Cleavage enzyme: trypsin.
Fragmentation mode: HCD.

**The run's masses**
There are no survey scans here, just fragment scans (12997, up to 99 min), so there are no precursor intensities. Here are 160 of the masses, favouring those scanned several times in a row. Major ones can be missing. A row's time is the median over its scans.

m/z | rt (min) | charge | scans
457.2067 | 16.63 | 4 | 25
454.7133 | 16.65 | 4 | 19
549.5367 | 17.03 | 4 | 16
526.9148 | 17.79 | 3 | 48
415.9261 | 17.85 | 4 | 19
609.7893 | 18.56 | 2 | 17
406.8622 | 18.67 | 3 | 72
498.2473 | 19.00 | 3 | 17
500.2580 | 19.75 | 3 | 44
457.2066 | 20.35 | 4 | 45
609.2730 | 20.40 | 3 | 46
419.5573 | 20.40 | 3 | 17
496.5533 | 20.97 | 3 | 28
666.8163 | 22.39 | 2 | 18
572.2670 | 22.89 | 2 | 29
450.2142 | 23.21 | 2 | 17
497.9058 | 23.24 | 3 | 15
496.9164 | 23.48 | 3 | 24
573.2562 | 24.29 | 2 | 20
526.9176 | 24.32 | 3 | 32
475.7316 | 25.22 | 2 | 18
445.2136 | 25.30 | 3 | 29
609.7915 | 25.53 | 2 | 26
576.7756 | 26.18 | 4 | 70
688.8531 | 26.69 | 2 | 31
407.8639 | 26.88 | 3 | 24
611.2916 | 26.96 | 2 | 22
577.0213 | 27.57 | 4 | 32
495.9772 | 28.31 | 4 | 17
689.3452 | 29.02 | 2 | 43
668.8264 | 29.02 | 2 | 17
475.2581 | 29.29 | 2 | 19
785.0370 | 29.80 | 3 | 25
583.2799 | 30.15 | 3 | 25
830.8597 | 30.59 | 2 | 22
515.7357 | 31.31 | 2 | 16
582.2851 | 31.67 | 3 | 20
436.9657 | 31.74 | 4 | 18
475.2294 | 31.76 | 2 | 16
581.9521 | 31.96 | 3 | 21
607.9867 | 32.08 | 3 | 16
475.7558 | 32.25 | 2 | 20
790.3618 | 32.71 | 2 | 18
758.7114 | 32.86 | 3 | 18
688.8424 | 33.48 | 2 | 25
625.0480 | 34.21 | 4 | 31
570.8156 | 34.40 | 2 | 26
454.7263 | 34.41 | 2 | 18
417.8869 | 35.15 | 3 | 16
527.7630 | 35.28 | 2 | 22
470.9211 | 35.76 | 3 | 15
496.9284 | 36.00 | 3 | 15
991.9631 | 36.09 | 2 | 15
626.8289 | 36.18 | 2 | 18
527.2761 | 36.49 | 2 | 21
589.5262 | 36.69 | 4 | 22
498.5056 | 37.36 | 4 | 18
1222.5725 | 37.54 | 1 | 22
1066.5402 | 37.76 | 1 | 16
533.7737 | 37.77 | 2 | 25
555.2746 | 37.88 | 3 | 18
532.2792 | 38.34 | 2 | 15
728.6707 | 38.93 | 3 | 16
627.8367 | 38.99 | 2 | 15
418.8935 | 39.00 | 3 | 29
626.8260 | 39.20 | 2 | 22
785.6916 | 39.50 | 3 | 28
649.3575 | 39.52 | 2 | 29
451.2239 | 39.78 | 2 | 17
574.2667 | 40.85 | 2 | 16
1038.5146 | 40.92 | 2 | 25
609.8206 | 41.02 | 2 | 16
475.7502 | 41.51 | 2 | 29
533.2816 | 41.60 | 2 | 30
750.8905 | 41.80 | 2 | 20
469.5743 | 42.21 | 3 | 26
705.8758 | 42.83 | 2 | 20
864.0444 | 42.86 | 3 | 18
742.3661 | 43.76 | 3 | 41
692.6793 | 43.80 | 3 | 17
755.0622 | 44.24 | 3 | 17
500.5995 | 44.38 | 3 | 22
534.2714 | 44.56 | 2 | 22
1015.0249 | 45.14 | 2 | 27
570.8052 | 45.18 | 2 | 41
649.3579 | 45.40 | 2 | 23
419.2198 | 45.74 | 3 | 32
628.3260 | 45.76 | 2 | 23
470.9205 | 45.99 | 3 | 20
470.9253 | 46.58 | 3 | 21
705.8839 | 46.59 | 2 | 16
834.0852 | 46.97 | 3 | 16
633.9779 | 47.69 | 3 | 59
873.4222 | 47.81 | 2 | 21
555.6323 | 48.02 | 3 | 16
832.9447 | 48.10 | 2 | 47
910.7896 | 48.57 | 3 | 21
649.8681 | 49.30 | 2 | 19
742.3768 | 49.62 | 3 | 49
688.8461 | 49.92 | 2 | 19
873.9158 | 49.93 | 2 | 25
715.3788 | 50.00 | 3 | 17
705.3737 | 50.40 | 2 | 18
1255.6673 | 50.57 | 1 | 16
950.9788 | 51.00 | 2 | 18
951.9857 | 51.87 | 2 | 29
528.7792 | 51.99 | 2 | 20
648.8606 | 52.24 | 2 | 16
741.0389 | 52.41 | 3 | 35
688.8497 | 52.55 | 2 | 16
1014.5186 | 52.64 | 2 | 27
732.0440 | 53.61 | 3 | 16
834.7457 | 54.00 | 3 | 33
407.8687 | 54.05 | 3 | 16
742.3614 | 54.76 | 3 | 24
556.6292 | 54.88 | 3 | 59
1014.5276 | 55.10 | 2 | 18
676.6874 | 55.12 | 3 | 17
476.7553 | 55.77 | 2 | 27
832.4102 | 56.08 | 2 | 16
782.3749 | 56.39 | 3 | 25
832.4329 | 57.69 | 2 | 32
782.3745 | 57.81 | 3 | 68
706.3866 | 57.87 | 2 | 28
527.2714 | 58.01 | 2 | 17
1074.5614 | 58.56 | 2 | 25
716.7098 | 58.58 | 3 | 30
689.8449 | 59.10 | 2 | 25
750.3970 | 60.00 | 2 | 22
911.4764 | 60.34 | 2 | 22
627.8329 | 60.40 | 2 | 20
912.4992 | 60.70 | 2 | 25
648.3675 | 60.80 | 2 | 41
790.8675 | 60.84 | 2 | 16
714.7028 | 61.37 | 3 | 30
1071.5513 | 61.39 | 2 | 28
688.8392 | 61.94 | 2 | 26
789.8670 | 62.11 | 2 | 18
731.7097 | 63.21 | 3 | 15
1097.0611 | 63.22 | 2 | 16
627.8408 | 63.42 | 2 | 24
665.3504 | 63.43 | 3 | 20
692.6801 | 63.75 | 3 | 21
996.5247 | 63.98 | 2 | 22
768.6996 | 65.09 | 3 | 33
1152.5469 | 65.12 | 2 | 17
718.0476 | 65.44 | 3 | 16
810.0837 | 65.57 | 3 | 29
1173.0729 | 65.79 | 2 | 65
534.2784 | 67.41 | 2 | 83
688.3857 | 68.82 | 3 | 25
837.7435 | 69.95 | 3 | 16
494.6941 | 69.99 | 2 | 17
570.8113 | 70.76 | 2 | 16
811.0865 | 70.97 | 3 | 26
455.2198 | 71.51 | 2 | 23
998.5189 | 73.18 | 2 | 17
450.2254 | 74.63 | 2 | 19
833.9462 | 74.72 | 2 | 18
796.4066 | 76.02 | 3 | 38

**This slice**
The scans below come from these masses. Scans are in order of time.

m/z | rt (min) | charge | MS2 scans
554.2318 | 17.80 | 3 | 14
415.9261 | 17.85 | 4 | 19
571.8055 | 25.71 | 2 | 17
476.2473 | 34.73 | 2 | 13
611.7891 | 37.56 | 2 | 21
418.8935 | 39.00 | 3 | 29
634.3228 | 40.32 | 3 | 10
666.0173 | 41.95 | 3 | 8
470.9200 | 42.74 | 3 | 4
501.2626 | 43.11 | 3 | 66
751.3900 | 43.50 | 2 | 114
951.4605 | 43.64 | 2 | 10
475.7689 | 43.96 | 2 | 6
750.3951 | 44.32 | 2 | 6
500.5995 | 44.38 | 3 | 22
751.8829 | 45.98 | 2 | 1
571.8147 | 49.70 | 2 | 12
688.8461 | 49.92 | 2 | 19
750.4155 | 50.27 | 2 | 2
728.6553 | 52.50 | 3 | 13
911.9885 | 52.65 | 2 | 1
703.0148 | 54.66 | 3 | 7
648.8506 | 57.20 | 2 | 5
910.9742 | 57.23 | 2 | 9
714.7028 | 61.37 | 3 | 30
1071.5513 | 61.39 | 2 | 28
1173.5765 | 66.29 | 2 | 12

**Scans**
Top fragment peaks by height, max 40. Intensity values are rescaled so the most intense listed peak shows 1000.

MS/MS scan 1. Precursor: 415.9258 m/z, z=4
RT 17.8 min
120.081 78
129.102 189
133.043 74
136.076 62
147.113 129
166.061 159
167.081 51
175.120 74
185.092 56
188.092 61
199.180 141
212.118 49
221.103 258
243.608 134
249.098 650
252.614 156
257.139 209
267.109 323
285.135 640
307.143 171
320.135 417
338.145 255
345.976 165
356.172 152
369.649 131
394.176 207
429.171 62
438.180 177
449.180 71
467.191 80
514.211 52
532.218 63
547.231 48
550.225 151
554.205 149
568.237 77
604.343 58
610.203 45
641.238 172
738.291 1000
Marked peaks:
ion	m/z
y1 +K	147.113
y2 +C[Carbamidomethyl]	307.143
y3 +S	394.176
y4 +C[Carbamidomethyl]	554.205
y5 +S	641.238
y6 +P	738.291
y6++	369.649
y7++ +H	438.180
y9++ +AF	547.231
b2 +EH	267.109
b3 +A	338.145
b4 +E	467.191
b5 +T	568.237
y1-H2O	129.102
y7-H2O++	429.171
b2-H2O	249.098
b4-H2O	449.180
b5-H2O	550.225
int PS-H2O	167.081
int PS	185.092
int FH-CO	257.139
int FH	285.135
int AFH	356.172
imm(F)	120.081
imm(C(cam))	133.043
Candidate: EHAETAFHPSC[Carbamidomethyl]SC[Carbamidomethyl]K (99%)

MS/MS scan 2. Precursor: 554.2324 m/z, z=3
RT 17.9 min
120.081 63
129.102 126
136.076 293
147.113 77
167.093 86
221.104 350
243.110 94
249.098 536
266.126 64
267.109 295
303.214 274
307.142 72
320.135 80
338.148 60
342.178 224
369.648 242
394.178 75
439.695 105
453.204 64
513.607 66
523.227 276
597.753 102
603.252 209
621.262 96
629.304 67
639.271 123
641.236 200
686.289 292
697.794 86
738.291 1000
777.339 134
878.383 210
Same neutral mass as scan 1, at another charge and at about the same time. Recurring here: that scan's b2, b3, y1, y2, y3, y5, y6 and y6++.
Marked peaks:
ion	m/z
y1 +K	147.113
y2 +C[Carbamidomethyl]	307.142
y3 +S	394.178
y5 +SC[Carbamidomethyl]	641.236
y6 +P	738.291
y6++	369.648
y10++	597.753
y12++ +AE	697.794
b2 +EH	267.109
b3 +A	338.148
b6 +ETA	639.271
b6++	320.135
y1-H2O	129.102
b2-H2O	249.098
b6-H2O	621.262
b8-H2O++	453.204
imm(F)	120.081
Candidate: EHAETAFHPSC[Carbamidomethyl]SC[Carbamidomethyl]K (99%)

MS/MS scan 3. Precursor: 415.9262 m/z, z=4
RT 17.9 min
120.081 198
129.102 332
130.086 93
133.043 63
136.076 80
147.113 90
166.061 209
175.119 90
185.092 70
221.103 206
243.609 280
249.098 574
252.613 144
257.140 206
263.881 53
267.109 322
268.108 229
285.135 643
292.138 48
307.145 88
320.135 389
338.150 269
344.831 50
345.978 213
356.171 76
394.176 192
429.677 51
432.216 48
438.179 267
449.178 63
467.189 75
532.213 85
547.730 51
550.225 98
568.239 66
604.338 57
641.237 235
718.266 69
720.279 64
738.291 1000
Same neutral mass as scan 2, at another charge and at about the same time. Recurring here: scan 2's b2, b3, y1, y2, y3, y5 and y6.
Marked peaks:
ion	m/z
y1 +K	147.113
y2 +C[Carbamidomethyl]	307.145
y3 +S	394.176
y5 +SC[Carbamidomethyl]	641.237
y6 +P	738.291
y7++ +H	438.179
b2 +EH	267.109
b3 +A	338.150
b4 +E	467.189
b5 +T	568.239
y1-H2O	129.102
y1-NH3	130.086
y6-H2O	720.279
b2-H2O	249.098
b4-H2O	449.178
b5-H2O	550.225
int PS	185.092
int FH-CO	257.140
int FH	285.135
int AFH	356.171
imm(F)	120.081
imm(C(cam))	133.043
Candidate: EHAETAFHPSC[Carbamidomethyl]SC[Carbamidomethyl]K (99%)

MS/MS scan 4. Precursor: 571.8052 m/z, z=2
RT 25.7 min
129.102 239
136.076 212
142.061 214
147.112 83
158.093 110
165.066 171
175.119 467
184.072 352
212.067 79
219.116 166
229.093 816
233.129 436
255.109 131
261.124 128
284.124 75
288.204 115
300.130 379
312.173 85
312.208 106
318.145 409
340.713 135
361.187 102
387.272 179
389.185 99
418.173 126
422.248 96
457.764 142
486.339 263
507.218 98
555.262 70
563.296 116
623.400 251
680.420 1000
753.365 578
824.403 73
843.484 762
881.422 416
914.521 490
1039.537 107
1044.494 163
Marked peaks:
ion	m/z
y1 +R	175.119
y2 +L	288.204
y3 +V	387.272
y4 +V	486.339
y5 +H	623.400
y6 +G	680.420
y6++	340.713
y7 +Y	843.484
y7++	422.248
y8 +A	914.521
y8++	457.764
b2 +[Carbamidomethyl]-GN	229.093
b3 +A	300.130
y1-NH3	158.093
b2-NH3	212.067
precursor-NH3++	563.296
imm(Y)	136.076
Candidate: [Carbamidomethyl]-GNAYGHVVLR (70%)

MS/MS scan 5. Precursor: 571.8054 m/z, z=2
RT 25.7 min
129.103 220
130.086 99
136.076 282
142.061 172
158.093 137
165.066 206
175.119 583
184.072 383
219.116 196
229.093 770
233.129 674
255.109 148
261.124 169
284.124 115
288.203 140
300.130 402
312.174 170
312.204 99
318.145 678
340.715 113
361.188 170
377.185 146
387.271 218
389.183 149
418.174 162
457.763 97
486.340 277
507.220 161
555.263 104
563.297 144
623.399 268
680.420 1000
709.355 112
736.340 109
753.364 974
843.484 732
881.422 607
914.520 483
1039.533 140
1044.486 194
Marked peaks:
ion	m/z
y1 +R	175.119
y2 +L	288.203
y3 +V	387.271
y4 +V	486.340
y5 +H	623.399
y5++	312.204
y6 +G	680.420
y6++	340.715
y7 +Y	843.484
y8 +A	914.520
y8++	457.763
b2 +[Carbamidomethyl]-GN	229.093
b3 +A	300.130
y1-NH3	158.093
precursor-NH3++	563.297
imm(Y)	136.076
Candidate: [Carbamidomethyl]-GNAYGHVVLR (70%)

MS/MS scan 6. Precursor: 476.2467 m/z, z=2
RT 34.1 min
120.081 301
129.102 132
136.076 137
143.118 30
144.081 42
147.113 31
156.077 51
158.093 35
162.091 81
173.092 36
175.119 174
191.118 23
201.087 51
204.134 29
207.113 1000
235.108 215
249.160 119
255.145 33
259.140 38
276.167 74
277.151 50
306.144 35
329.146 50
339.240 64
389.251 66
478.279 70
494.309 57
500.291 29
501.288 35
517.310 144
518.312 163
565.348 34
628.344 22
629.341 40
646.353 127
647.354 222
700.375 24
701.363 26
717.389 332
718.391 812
Marked peaks:
ion	m/z
y1 +R	175.119
y2 +T	276.167
y3 +L	389.251
y4 +Q	517.310
y5 +E	646.353
y6 +A	717.389
b2 +SF	235.108
b3 +A	306.144
y1-NH3	158.093
y2-NH3	259.140
y5-H2O	628.344
a2	207.113
int AE-CO	173.092
int AE	201.087
int AEQ	329.146
imm(F)	120.081
Candidate: SFAEQLTR (99%)

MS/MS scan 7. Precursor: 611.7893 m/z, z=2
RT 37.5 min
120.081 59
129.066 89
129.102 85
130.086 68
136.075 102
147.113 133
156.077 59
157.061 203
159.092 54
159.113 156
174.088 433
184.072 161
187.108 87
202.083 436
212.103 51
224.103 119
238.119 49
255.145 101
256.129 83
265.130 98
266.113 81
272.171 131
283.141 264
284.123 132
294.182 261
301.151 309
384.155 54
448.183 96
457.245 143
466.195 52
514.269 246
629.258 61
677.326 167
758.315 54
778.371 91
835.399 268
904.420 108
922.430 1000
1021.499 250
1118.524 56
Marked peaks:
ion	m/z
y1 +K	147.113
y2 +F	294.182
y3 +Y	457.245
y4 +G	514.269
y5 +Y	677.326
y6 +T	778.371
y7 +G	835.399
y8 +S	922.430
y9 +V	1021.499
b2 +NS	202.083
b3 +V	301.151
y1-H2O	129.102
y1-NH3	130.086
y8-H2O	904.420
b2-H2O	184.072
b3-H2O	283.141
b3-NH3	284.123
a2	174.088
int SV-CO	159.113
int SV	187.108
int YGY	384.155
imm(F)	120.081
imm(Y)	136.075
Candidate: NSVSGTYGYFK (99%)

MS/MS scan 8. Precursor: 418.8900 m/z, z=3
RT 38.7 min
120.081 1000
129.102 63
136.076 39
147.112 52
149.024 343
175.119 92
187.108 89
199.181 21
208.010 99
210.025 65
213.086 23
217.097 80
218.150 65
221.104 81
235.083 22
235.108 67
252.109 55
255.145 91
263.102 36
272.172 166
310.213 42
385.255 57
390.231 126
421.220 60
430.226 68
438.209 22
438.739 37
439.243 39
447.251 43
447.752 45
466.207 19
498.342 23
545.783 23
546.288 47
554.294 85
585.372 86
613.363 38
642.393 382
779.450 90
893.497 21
Marked peaks:
ion	m/z
y1 +R	175.119
y2 +P	272.172
y3 +I	385.255
y4 +L	498.342
y5 +S	585.372
y6 +G	642.393
y7 +H	779.450
y7++	390.231
y8 +N	893.497
y8++	447.251
y10++ +DV	554.294
b2 +FD	263.102
y2-NH3	255.145
y8-NH3++	438.739
y10-NH3++	545.783
a2	235.108
int NH	252.109
int DVNH	466.207
imm(F)	120.081
y8-NH3++ 13C	439.243
y8++ 13C	447.752
Candidate: FDVNHGSLIPR (99%)

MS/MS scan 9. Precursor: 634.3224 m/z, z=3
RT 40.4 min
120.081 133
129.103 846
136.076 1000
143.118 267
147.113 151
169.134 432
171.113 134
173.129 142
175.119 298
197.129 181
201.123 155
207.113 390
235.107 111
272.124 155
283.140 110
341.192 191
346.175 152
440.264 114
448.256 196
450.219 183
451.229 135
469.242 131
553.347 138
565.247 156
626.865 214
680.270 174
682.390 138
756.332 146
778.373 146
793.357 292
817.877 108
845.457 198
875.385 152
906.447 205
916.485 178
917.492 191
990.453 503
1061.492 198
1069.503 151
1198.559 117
Marked peaks:
ion	m/z
y1 +K	147.113
y3 +GH	341.192
y4 +V	440.264
y5 +L	553.347
y6 +E	682.390
y7 +Y	845.457
y8 +A	916.485
b2 +AY	235.107
y1-H2O	129.103
y18-H2O++	906.447
a2	207.113
int PGQ	283.140
int PVGASG	469.242
imm(Y)	136.076
y8 13C	917.492
Candidate: AYPVGASGPGQAYELVGHK (90%)

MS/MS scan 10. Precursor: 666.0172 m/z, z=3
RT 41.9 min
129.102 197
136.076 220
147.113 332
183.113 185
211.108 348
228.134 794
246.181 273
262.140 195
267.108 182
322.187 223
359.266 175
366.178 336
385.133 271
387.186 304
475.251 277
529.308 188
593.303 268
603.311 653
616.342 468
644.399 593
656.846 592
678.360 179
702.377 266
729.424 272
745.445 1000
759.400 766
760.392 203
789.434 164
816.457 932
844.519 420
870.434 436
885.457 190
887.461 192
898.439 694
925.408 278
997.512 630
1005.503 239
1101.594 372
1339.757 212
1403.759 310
Marked peaks:
ion	m/z
y1 +K	147.113
y2 +V	246.181
y3 +I	359.266
y6 +GID	644.399
y7 +T	745.445
y8 +V	844.519
y13	1403.759
y13++	702.377
b2 +VQ	228.134
b5 +VEH	593.303
b7 +PV	789.434
b9 +SE	1005.503
y1-H2O	129.102
y13-CH4SO	1339.757
b2-NH3	211.108
int VEH	366.178
int TGID	387.186
Candidate: VQVEHPVSEM[Oxidation]VTGIDIVK (99%)

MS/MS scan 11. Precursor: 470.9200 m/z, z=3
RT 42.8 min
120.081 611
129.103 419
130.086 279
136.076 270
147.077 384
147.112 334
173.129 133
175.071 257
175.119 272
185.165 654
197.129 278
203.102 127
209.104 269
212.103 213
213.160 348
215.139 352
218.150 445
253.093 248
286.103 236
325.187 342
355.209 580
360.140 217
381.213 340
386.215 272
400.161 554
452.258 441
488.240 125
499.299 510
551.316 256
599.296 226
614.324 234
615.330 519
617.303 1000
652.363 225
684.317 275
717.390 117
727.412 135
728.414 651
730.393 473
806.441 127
Marked peaks:
ion	m/z
y1 +K	147.112
y2 +A	218.150
y3 +Y	381.213
y4 +A	452.258
y5 +V	551.316
y6 +T	652.363
b2 +SS	175.071
b5 +ELA	488.240
y1-H2O	129.103
y1-NH3	130.086
y8-H2O	806.441
b3-H2O	286.103
a2	147.077
imm(Y)	136.076
Candidate: SSELAVATTVAYAK (99%)

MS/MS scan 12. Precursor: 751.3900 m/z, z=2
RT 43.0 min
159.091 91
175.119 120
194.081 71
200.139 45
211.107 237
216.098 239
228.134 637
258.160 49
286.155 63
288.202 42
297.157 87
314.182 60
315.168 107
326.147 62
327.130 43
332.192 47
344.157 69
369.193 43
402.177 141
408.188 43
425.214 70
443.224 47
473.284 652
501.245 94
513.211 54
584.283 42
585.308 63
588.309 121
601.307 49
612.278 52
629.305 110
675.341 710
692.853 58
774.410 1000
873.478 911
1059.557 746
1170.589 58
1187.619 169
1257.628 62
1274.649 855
Marked peaks:
ion	m/z
y1 +R	175.119
y2 +L	288.202
y4 +GQ	473.284
y5 +D	588.309
y6 +S	675.341
y7 +V	774.410
y8 +V	873.478
y9 +W	1059.557
y10 +Q	1187.619
y11 +S	1274.649
b2 +VQ	228.134
b3 +S	315.168
b4 +Q	443.224
b5 +W	629.305
y10-NH3	1170.589
y10-H2O++	585.308
y11-NH3	1257.628
y12-H2O++	692.853
b2-NH3	211.107
b3-H2O	297.157
b4-H2O	425.214
b5-NH3	612.278
a2	200.139
a5	601.307
int QS	216.098
int WV-CO	258.160
int WV	286.155
int QSQ-H2O	326.147
int QSQ	344.157
int SQW	402.177
int SQWV	501.245
imm(W)	159.091
Candidate: VQSQWVVSDGQLR (99%)

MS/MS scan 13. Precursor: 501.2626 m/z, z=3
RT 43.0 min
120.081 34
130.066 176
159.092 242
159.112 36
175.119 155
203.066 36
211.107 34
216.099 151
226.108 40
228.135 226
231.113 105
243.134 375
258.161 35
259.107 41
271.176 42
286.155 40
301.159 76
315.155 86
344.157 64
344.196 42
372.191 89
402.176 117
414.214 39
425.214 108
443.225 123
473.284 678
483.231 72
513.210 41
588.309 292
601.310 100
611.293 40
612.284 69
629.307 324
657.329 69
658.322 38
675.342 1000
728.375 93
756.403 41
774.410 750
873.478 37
The same neutral mass as scan 12, at another charge and at about the same time. Recurring here: that scan's b4, b5, y1, y4, y5, y6, y7 and y8.
Marked peaks:
ion	m/z
y1 +R	175.119
y4 +GQL	473.284
y5 +D	588.309
y6 +S	675.342
y7 +V	774.410
y8 +V	873.478
b2 +VQ	228.135
b4 +SQ	443.225
b5 +W	629.307
b6 +V	728.375
y2-NH3	271.176
y6-H2O	657.329
y6-NH3	658.322
y7-H2O	756.403
b2-NH3	211.107
b4-H2O	425.214
b5-H2O	611.293
a5	601.310
int SD	203.066
int QS	216.099
int WV-CO	258.161
int WV	286.155
int QSQ	344.157
int SQW	402.176
int QWV	414.214
imm(W)	159.092
Candidate: VQSQWVVSDGQLR (99%)

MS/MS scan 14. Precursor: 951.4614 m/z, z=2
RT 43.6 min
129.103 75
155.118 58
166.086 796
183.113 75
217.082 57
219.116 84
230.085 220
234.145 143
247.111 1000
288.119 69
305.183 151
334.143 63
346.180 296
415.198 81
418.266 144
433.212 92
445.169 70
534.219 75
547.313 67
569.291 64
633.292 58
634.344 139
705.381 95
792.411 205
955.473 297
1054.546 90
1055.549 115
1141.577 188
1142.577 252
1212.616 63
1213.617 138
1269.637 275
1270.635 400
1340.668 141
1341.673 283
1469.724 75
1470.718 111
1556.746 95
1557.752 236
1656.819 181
Marked peaks:
ion	m/z
y2 +SK	234.145
y3 +A	305.183
y4 +L	418.266
y5 +E	547.313
y6 +S	634.344
y7 +A	705.381
y8 +S	792.411
y9 +Y	955.473
y10 +V	1054.546
y11 +S	1141.577
y12 +A	1212.616
y13 +G	1269.637
y14 +A	1340.668
y15 +E	1469.724
y16 +S	1556.746
b2 +VM[Oxidation]	247.111
b3 +V	346.180
b4 +S	433.212
b6 +EA	633.292
y1-H2O	129.103
b2-CH4SO	183.113
b4-H2O	415.198
b6-CH4SO	569.291
a2	219.116
int SE	217.082
int SEA	288.119
int M[Oxidation]VS	334.143
y10 13C	1055.549
y11 13C	1142.577
y13 13C	1270.635
y15 13C	1470.718
Candidate: VM[Oxidation]VSEAGASVYSASELASK (99%)

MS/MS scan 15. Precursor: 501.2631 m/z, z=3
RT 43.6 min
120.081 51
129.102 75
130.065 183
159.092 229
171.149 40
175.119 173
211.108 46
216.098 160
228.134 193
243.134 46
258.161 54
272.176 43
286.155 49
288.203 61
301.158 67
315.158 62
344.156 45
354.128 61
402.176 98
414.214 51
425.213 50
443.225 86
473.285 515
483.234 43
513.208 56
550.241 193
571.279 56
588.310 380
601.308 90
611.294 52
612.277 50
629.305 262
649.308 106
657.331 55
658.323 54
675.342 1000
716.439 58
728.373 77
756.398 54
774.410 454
Same precursor as scan 13. The peaks in common include scan 13's b4, b5, b6, y1, y4, y5, y6 and y7.
Marked peaks:
ion	m/z
y1 +R	175.119
y2 +L	288.203
y4 +GQ	473.285
y5 +D	588.310
y6 +S	675.342
y7 +V	774.410
b2 +VQ	228.134
b4 +SQ	443.225
b5 +W	629.305
b6 +V	728.373
y5-NH3	571.279
y6-H2O	657.331
y7-H2O	756.398
b2-NH3	211.108
b4-H2O	425.213
b5-H2O	611.294
b5-NH3	612.277
a5	601.308
int QS	216.098
int WV-CO	258.161
int WV	286.155
int QSQ	344.156
int SQW	402.176
int QWV	414.214
imm(W)	159.092
Candidate: VQSQWVVSDGQLR (99%)

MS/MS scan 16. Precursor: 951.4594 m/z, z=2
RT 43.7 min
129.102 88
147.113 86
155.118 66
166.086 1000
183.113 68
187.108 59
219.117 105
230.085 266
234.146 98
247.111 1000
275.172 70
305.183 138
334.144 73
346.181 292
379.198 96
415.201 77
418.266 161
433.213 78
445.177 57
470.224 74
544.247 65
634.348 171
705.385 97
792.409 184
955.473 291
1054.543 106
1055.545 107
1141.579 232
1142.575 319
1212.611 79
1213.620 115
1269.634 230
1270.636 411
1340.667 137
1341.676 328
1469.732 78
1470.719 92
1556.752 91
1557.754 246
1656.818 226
Same precursor as scan 14 and at about the same time. Recurring here: scan 14's y8, y9, y10, y11, y12, y13, y14 and y16.
Marked peaks:
ion	m/z
y1 +K	147.113
y2 +S	234.146
y3 +A	305.183
y4 +L	418.266
y6 +SE	634.348
y7 +A	705.385
y8 +S	792.409
y9 +Y	955.473
y10 +V	1054.543
y11 +S	1141.579
y12 +A	1212.611
y13 +G	1269.634
y14 +A	1340.667
y16 +SE	1556.752
b2 +VM[Oxidation]	247.111
b3 +V	346.181
b4 +S	433.213
y1-H2O	129.102
b2-CH4SO	183.113
b4-H2O	415.201
b5-H2O	544.247
a2	219.117
int VS	187.108
int M[Oxidation]VS	334.144
y10 13C	1055.545
y11 13C	1142.575
y12 13C	1213.620
Candidate: VM[Oxidation]VSEAGASVYSASELASK (99%)

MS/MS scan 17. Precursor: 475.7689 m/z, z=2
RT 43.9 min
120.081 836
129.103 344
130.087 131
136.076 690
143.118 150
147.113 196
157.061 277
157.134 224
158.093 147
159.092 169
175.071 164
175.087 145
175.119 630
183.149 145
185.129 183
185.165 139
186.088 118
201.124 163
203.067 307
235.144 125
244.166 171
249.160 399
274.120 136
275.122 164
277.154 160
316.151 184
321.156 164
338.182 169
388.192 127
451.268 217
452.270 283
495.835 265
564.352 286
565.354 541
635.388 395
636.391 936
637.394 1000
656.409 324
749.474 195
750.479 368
Marked peaks:
ion	m/z
y1 +R	175.119
y2 +Y	338.182
y3 +L	451.268
y4 +I	564.352
y5 +A	635.388
b2 +SD	203.067
b3 +I	316.151
y1-NH3	158.093
y2-NH3	321.156
a2	175.071
imm(Y)	136.076
Candidate: SDIAILYR (99%)

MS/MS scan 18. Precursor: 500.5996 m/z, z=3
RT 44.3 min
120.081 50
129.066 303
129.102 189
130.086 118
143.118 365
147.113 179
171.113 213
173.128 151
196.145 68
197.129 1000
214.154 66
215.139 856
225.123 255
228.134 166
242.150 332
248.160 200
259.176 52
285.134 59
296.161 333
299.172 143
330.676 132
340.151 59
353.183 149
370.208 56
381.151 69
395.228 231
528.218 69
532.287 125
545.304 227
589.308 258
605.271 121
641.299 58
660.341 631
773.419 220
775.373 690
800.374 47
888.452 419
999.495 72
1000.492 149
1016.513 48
Marked peaks:
ion	m/z
y1 +K	147.113
y2 +T	248.160
y3 +F	395.228
y4 +H	532.287
y5 +G	589.308
y6 +A	660.341
y6++	330.676
y7 +D	775.373
y8 +L	888.452
y9 +Q	1016.513
y1-H2O	129.102
y1-NH3	130.086
y9-NH3	999.495
b2-H2O	225.123
b3-H2O	296.161
b4-H2O	353.183
a2	215.139
int AG	129.066
int GL-CO	143.118
int GL	171.113
int LQ-CO	214.154
int LQ	242.150
int HF	285.134
int GLQ	299.172
int AGLQ	370.208
int DAGH	381.151
imm(F)	120.081
Candidate: EIAGLQLDAGHFTK (99%)

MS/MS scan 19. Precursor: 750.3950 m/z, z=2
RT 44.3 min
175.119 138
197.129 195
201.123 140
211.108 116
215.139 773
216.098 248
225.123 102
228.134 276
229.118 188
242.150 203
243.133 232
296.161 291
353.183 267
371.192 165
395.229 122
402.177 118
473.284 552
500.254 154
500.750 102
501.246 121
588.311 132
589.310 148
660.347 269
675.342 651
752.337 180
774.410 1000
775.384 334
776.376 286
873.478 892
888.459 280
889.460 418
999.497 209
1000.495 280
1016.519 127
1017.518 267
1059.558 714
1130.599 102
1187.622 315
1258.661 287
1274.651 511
The same neutral mass as scan 18, in a different charge state and at about the same time. Shared peaks include scan 18's y3, y5, y6, y8 and y9.
Marked peaks:
ion	m/z
y3 +FTK	395.229
y5 +GH	589.310
y6 +A	660.347
y8 +LD	888.459
y9 +Q	1016.519
b2 +EI	243.133
b4 +AG	371.192
y9-NH3	999.497
y9-NH3++	500.254
b2-H2O	225.123
b3-H2O	296.161
b4-H2O	353.183
a2	215.139
int IAG	242.150
Candidate: EIAGLQLDAGHFTK (99%)
Probably mixed in: VQSQWVVSDGQLR [z=2] - y1 175.119, b2 228.134, y4 473.284, y5 588.311, y6 675.342, y7 774.410, y8 873.478, y9 1059.558, y10 1187.622, y11 1274.651

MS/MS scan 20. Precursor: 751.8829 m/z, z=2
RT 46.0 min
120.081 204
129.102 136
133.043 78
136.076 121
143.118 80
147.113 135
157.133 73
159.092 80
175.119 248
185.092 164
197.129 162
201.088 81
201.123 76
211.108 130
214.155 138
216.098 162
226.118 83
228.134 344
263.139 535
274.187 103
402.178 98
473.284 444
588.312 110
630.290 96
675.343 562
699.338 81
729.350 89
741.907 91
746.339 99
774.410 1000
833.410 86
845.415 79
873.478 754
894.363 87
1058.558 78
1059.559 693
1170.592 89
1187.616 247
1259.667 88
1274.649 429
Compared with scan 15, this peptide measures about 0.98 Da heavier. Recurring here: scan 15's y1, y4, y5, y6 and y7. Moved by the same mass: scan 15's b5 to 630.290, b6 to 729.350.
Marked peaks:
ion	m/z
y1 +R	175.119
y4 +GQL	473.284
y5 +D	588.312
y6 +S	675.343
y7 +V	774.410
y8 +V	873.478
y9 +W	1059.559
y10 +Q	1187.616
y11 +S	1274.649
b5	630.290
b6 +V	729.350
y10-NH3	1170.592
b2-H2O	211.108
a2	201.123
int SQ	216.098
int SQW	402.178
imm(W)	159.092
Candidate: VQ[Deamidated]SQWVVSDGQLR (60%); else VQSQWVVSDGQLR with an M+1 precursor (30%)
Deamidation and a 13C precursor both add about 1 Da.

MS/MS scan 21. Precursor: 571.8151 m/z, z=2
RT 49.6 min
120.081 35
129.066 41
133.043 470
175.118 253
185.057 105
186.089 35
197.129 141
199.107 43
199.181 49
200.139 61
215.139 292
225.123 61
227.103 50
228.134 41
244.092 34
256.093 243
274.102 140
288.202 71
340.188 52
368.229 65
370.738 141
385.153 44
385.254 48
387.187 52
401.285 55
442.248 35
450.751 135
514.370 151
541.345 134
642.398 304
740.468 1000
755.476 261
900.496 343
Marked peaks:
ion	m/z
y1 +R	175.118
y2 +I	288.202
y3 +I	401.285
y4 +L	514.370
y6 +PE	740.468
y6++	370.738
y7 +C[Carbamidomethyl]	900.496
y7++	450.751
b2-H2O	225.123
b3-H2O	385.153
a2	215.139
int PE-CO	199.107
int PE	227.103
int PEL	340.188
imm(C(cam))	133.043
Candidate: EIC[Carbamidomethyl]PELIIR (99%)

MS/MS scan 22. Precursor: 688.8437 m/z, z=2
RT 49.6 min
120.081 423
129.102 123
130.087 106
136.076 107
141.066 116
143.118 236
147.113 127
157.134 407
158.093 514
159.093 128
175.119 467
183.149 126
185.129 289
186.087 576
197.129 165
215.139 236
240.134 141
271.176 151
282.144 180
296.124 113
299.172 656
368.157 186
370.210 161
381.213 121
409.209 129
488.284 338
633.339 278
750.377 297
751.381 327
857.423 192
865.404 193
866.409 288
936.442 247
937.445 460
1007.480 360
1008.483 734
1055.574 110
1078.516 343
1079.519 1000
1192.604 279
Marked peaks:
ion	m/z
y1 +R	175.119
y4 +LAE	488.284
y6 +FD	750.377
y7 +D	865.404
y8 +A	936.442
y9 +A	1007.480
y10 +A	1078.516
b2 +NA	186.087
b3 +L	299.172
b4 +A	370.210
b3-NH3	282.144
a2	158.093
a3	271.176
int AL-CO	157.134
int AL	185.129
imm(F)	120.081
Candidate: NALAAADFDLAER (99%)

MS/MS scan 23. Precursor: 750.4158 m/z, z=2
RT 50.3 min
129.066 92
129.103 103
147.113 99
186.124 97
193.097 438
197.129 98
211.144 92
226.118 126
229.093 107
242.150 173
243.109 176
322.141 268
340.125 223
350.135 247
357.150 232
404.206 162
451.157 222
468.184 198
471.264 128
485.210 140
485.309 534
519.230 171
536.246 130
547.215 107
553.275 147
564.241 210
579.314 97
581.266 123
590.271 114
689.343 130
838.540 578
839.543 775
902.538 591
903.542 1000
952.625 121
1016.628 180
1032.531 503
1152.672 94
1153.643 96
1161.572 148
Marked peaks:
ion	m/z
y1 +K	147.113
y5	579.314
y8 +PII	902.538
b2 +GA	129.066
b3 +N	243.109
b4 +N	357.150
b5 +Q	485.210
y1-H2O	129.103
y8-CH4SO	838.540
b4-NH3	340.125
b5-NH3	468.184
b6-NH3	581.266
int PIIM[Oxidation]	471.264
Candidate: GANNQIPIIM[Oxidation]LTAK (99%)
Probably mixed in: LGAVEPFVVAPC[Carbamidomethyl]SR [z=2] - b3 242.150, y5 590.271, y6 689.343, y9 1032.531, y10 1161.572

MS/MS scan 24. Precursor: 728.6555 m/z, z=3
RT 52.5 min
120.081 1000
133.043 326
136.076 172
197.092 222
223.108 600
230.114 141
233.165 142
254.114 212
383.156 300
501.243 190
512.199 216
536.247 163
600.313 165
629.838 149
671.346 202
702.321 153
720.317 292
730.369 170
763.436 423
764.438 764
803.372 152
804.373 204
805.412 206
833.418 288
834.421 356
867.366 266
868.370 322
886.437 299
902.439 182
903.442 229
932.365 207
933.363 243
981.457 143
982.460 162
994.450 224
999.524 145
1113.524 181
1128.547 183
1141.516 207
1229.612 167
Marked peaks:
ion	m/z
b4	536.247
b6 +PS	720.317
b7 +L	833.418
y7-CH4SO	867.366
b6-H2O	702.321
imm(F)	120.081
imm(C(cam))	133.043
imm(Y)	136.076
Candidate: TYRDPSLC[Carbamidomethyl]FLFM[Oxidation]M[Oxidation]NNDK (60%)

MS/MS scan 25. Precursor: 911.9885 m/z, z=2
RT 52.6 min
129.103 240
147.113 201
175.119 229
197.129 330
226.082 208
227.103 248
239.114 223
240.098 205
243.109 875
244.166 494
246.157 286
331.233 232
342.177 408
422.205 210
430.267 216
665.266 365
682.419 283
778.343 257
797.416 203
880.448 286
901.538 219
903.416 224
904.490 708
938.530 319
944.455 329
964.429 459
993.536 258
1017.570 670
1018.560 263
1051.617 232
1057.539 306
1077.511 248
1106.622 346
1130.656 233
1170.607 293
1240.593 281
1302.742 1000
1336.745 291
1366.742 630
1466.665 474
Marked peaks:
ion	m/z
y1 +R	175.119
y7	797.416
y8 +M[Oxidation]	944.455
y9 +I	1057.539
y10 +L	1170.607
y12 +PV	1366.742
y8-CH4SO	880.448
y9-CH4SO	993.536
y10-CH4SO	1106.622
y12-CH4SO	1302.742
Candidate: LGQGTPVLIM[Oxidation]TSYASLR (90%)
Probably mixed in: NQVM[Oxidation]DGLLAANPIEVPK [z=2] - y1 147.113, b2 243.109, y2 244.166, b3 342.177, y6 682.419, y9 938.530, y10 1051.617, b12 1240.593, y13 1336.745

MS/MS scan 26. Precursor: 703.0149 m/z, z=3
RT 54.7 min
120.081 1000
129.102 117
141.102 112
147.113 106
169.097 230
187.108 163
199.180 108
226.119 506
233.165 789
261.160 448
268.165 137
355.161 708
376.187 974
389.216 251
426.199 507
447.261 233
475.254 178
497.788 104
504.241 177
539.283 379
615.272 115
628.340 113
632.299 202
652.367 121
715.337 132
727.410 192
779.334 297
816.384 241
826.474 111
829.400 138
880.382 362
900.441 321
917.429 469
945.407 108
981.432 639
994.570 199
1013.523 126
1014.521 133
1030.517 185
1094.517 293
Marked peaks:
ion	m/z
y1 +K	147.113
y3 +NQ	389.216
y4 +D	504.241
y5 +Q	632.299
y6 +M[Oxidation]	779.334
y7 +T	880.382
y8 +T	981.432
y9 +I	1094.517
b2 +FL	261.160
b3 +D	376.187
b4 +V	475.254
b7 +PQE	829.400
b8 +A	900.441
b9 +L	1013.523
y1-H2O	129.102
y5-NH3	615.272
y6-CH4SO	715.337
y7-CH4SO	816.384
y8-CH4SO	917.429
y9-CH4SO	1030.517
a2	233.165
a4	447.261
int PQ	226.119
int PQE	355.161
int PQEA	426.199
int PQEAL	539.283
int PQEALI	652.367
imm(F)	120.081
b9 13C	1014.521
Candidate: FLDVPQEALITTM[Oxidation]QDNQK (99%)

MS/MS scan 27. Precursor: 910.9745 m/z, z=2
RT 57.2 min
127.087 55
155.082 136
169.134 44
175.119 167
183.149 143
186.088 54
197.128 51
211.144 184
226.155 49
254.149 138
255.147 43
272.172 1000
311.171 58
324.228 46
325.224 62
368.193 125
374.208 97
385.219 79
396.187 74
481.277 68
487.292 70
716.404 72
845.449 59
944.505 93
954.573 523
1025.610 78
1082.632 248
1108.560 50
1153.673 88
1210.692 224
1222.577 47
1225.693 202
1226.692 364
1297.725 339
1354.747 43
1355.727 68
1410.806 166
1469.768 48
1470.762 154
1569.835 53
Marked peaks:
ion	m/z
y1 +R	175.119
y2 +P	272.172
b2 +LP	211.144
b3 +I	324.228
b4 +Y	487.292
y2-NH3	255.147
a2	183.149
int PIY	374.208
Candidate: LPIYLDYSATTPVDPR (90%)

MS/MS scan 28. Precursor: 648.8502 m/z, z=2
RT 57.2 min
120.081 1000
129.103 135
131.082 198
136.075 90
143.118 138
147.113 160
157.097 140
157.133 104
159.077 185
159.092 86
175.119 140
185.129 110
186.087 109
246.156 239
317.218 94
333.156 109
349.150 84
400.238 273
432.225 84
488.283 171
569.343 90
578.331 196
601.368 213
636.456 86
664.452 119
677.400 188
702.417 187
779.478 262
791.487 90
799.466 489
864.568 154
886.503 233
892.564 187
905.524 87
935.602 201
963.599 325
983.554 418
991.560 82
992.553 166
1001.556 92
Marked peaks:
ion	m/z
y1 +K	147.113
y3 +AV	317.218
y5 +FN	578.331
y6 +V	677.400
y9 +SNL	991.560
b2 +SA	159.077
y1-H2O	129.103
a2	131.082
int FNA	333.156
int FSN	349.150
int VFNA	432.225
imm(F)	120.081
Candidate: SAFSNLVFNAVK (99%)

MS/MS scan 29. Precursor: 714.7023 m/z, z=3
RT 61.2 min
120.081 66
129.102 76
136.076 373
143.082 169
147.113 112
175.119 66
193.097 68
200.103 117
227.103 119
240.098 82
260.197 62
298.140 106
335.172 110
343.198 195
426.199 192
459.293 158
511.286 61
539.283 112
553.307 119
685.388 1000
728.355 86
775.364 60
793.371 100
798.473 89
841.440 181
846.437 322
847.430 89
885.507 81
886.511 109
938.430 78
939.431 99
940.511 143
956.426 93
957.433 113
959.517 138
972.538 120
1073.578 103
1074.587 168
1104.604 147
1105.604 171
Marked peaks:
ion	m/z
y1 +K	147.113
y2 +L	260.197
y4 +AQ	459.293
y6 +PE	685.388
y6++	343.198
y7 +L	798.473
y8 +S	885.507
y9 +S	972.538
y10 +T	1073.578
b2 +AA	143.082
b3 +G	200.103
b8	793.371
y1-H2O	129.102
b8-H2O	775.364
b9-H2O	938.430
int PE	227.103
int PEA	298.140
int PEAQ	426.199
int PEAQL	539.283
imm(Y)	136.076
Candidate: AAGYTSIEYITSSLPEAQLK (99%)

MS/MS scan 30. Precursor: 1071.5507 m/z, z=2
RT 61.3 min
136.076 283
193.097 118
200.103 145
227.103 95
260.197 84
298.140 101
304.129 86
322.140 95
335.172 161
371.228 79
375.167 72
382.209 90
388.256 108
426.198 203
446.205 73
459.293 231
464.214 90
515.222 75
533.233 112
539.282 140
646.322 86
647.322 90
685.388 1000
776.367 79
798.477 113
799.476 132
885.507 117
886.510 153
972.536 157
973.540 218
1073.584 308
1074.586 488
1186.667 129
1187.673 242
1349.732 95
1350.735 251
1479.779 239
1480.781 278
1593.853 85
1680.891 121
Same neutral mass as scan 29, at another charge and at about the same time. Recurring here: that scan's b3, y2, y4, y6, y7, y8, y9 and y10.
Marked peaks:
ion	m/z
y2 +LK	260.197
y3 +Q	388.256
y4 +A	459.293
y6 +PE	685.388
y7 +L	798.477
y8 +S	885.507
y9 +S	972.536
y10 +T	1073.584
y11 +I	1186.667
y12 +Y	1349.732
b3 +AAG	200.103
b5 +YT	464.214
y3-NH3	371.228
b5-H2O	446.205
b6-H2O	533.233
b7-H2O	646.322
int PE	227.103
int PEA	298.140
int GYT-H2O	304.129
int GYT	322.140
int PEAQ	426.198
int PEAQL	539.282
imm(Y)	136.076
Candidate: AAGYTSIEYITSSLPEAQLK (99%)

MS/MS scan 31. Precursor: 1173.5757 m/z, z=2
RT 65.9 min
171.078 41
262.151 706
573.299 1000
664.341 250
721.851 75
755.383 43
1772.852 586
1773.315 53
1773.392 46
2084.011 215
Marked peaks: no assignments
Candidate: unknown

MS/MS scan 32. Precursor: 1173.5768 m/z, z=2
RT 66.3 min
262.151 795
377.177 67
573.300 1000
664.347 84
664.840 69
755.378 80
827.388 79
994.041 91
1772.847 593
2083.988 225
Marked peaks: no assignments
Candidate: no peptide assigned

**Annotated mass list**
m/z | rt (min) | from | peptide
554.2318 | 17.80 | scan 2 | EHAETAFHPSC[Carbamidomethyl]SC[Carbamidomethyl]K
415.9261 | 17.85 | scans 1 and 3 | EHAETAFHPSC[Carbamidomethyl]SC[Carbamidomethyl]K
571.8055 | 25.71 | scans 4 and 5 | [Carbamidomethyl]-GNAYGHVVLR (uncertain)
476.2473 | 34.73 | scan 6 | SFAEQLTR
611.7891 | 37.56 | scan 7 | NSVSGTYGYFK
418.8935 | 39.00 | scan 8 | FDVNHGSLIPR
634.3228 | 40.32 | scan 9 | AYPVGASGPGQAYELVGHK
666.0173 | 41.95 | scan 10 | VQVEHPVSEM[Oxidation]VTGIDIVK
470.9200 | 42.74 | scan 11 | SSELAVATTVAYAK
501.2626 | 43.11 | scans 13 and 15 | VQSQWVVSDGQLR
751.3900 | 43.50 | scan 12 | VQSQWVVSDGQLR
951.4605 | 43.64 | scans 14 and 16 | VM[Oxidation]VSEAGASVYSASELASK
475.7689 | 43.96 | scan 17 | SDIAILYR
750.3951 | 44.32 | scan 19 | EIAGLQLDAGHFTK
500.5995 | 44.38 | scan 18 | EIAGLQLDAGHFTK
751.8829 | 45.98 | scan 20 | VQ[Deamidated]SQWVVSDGQLR (uncertain)
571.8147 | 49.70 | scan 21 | EIC[Carbamidomethyl]PELIIR
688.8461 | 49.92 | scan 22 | NALAAADFDLAER
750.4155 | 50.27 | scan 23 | GANNQIPIIM[Oxidation]LTAK
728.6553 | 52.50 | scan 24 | TYRDPSLC[Carbamidomethyl]FLFM[Oxidation]M[Oxidation]NNDK (uncertain)
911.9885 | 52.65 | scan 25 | LGQGTPVLIM[Oxidation]TSYASLR
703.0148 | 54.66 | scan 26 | FLDVPQEALITTM[Oxidation]QDNQK
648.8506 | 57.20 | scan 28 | SAFSNLVFNAVK
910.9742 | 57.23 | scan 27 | LPIYLDYSATTPVDPR
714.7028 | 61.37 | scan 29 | AAGYTSIEYITSSLPEAQLK
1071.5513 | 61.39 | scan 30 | AAGYTSIEYITSSLPEAQLK
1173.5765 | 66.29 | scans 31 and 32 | unlabelled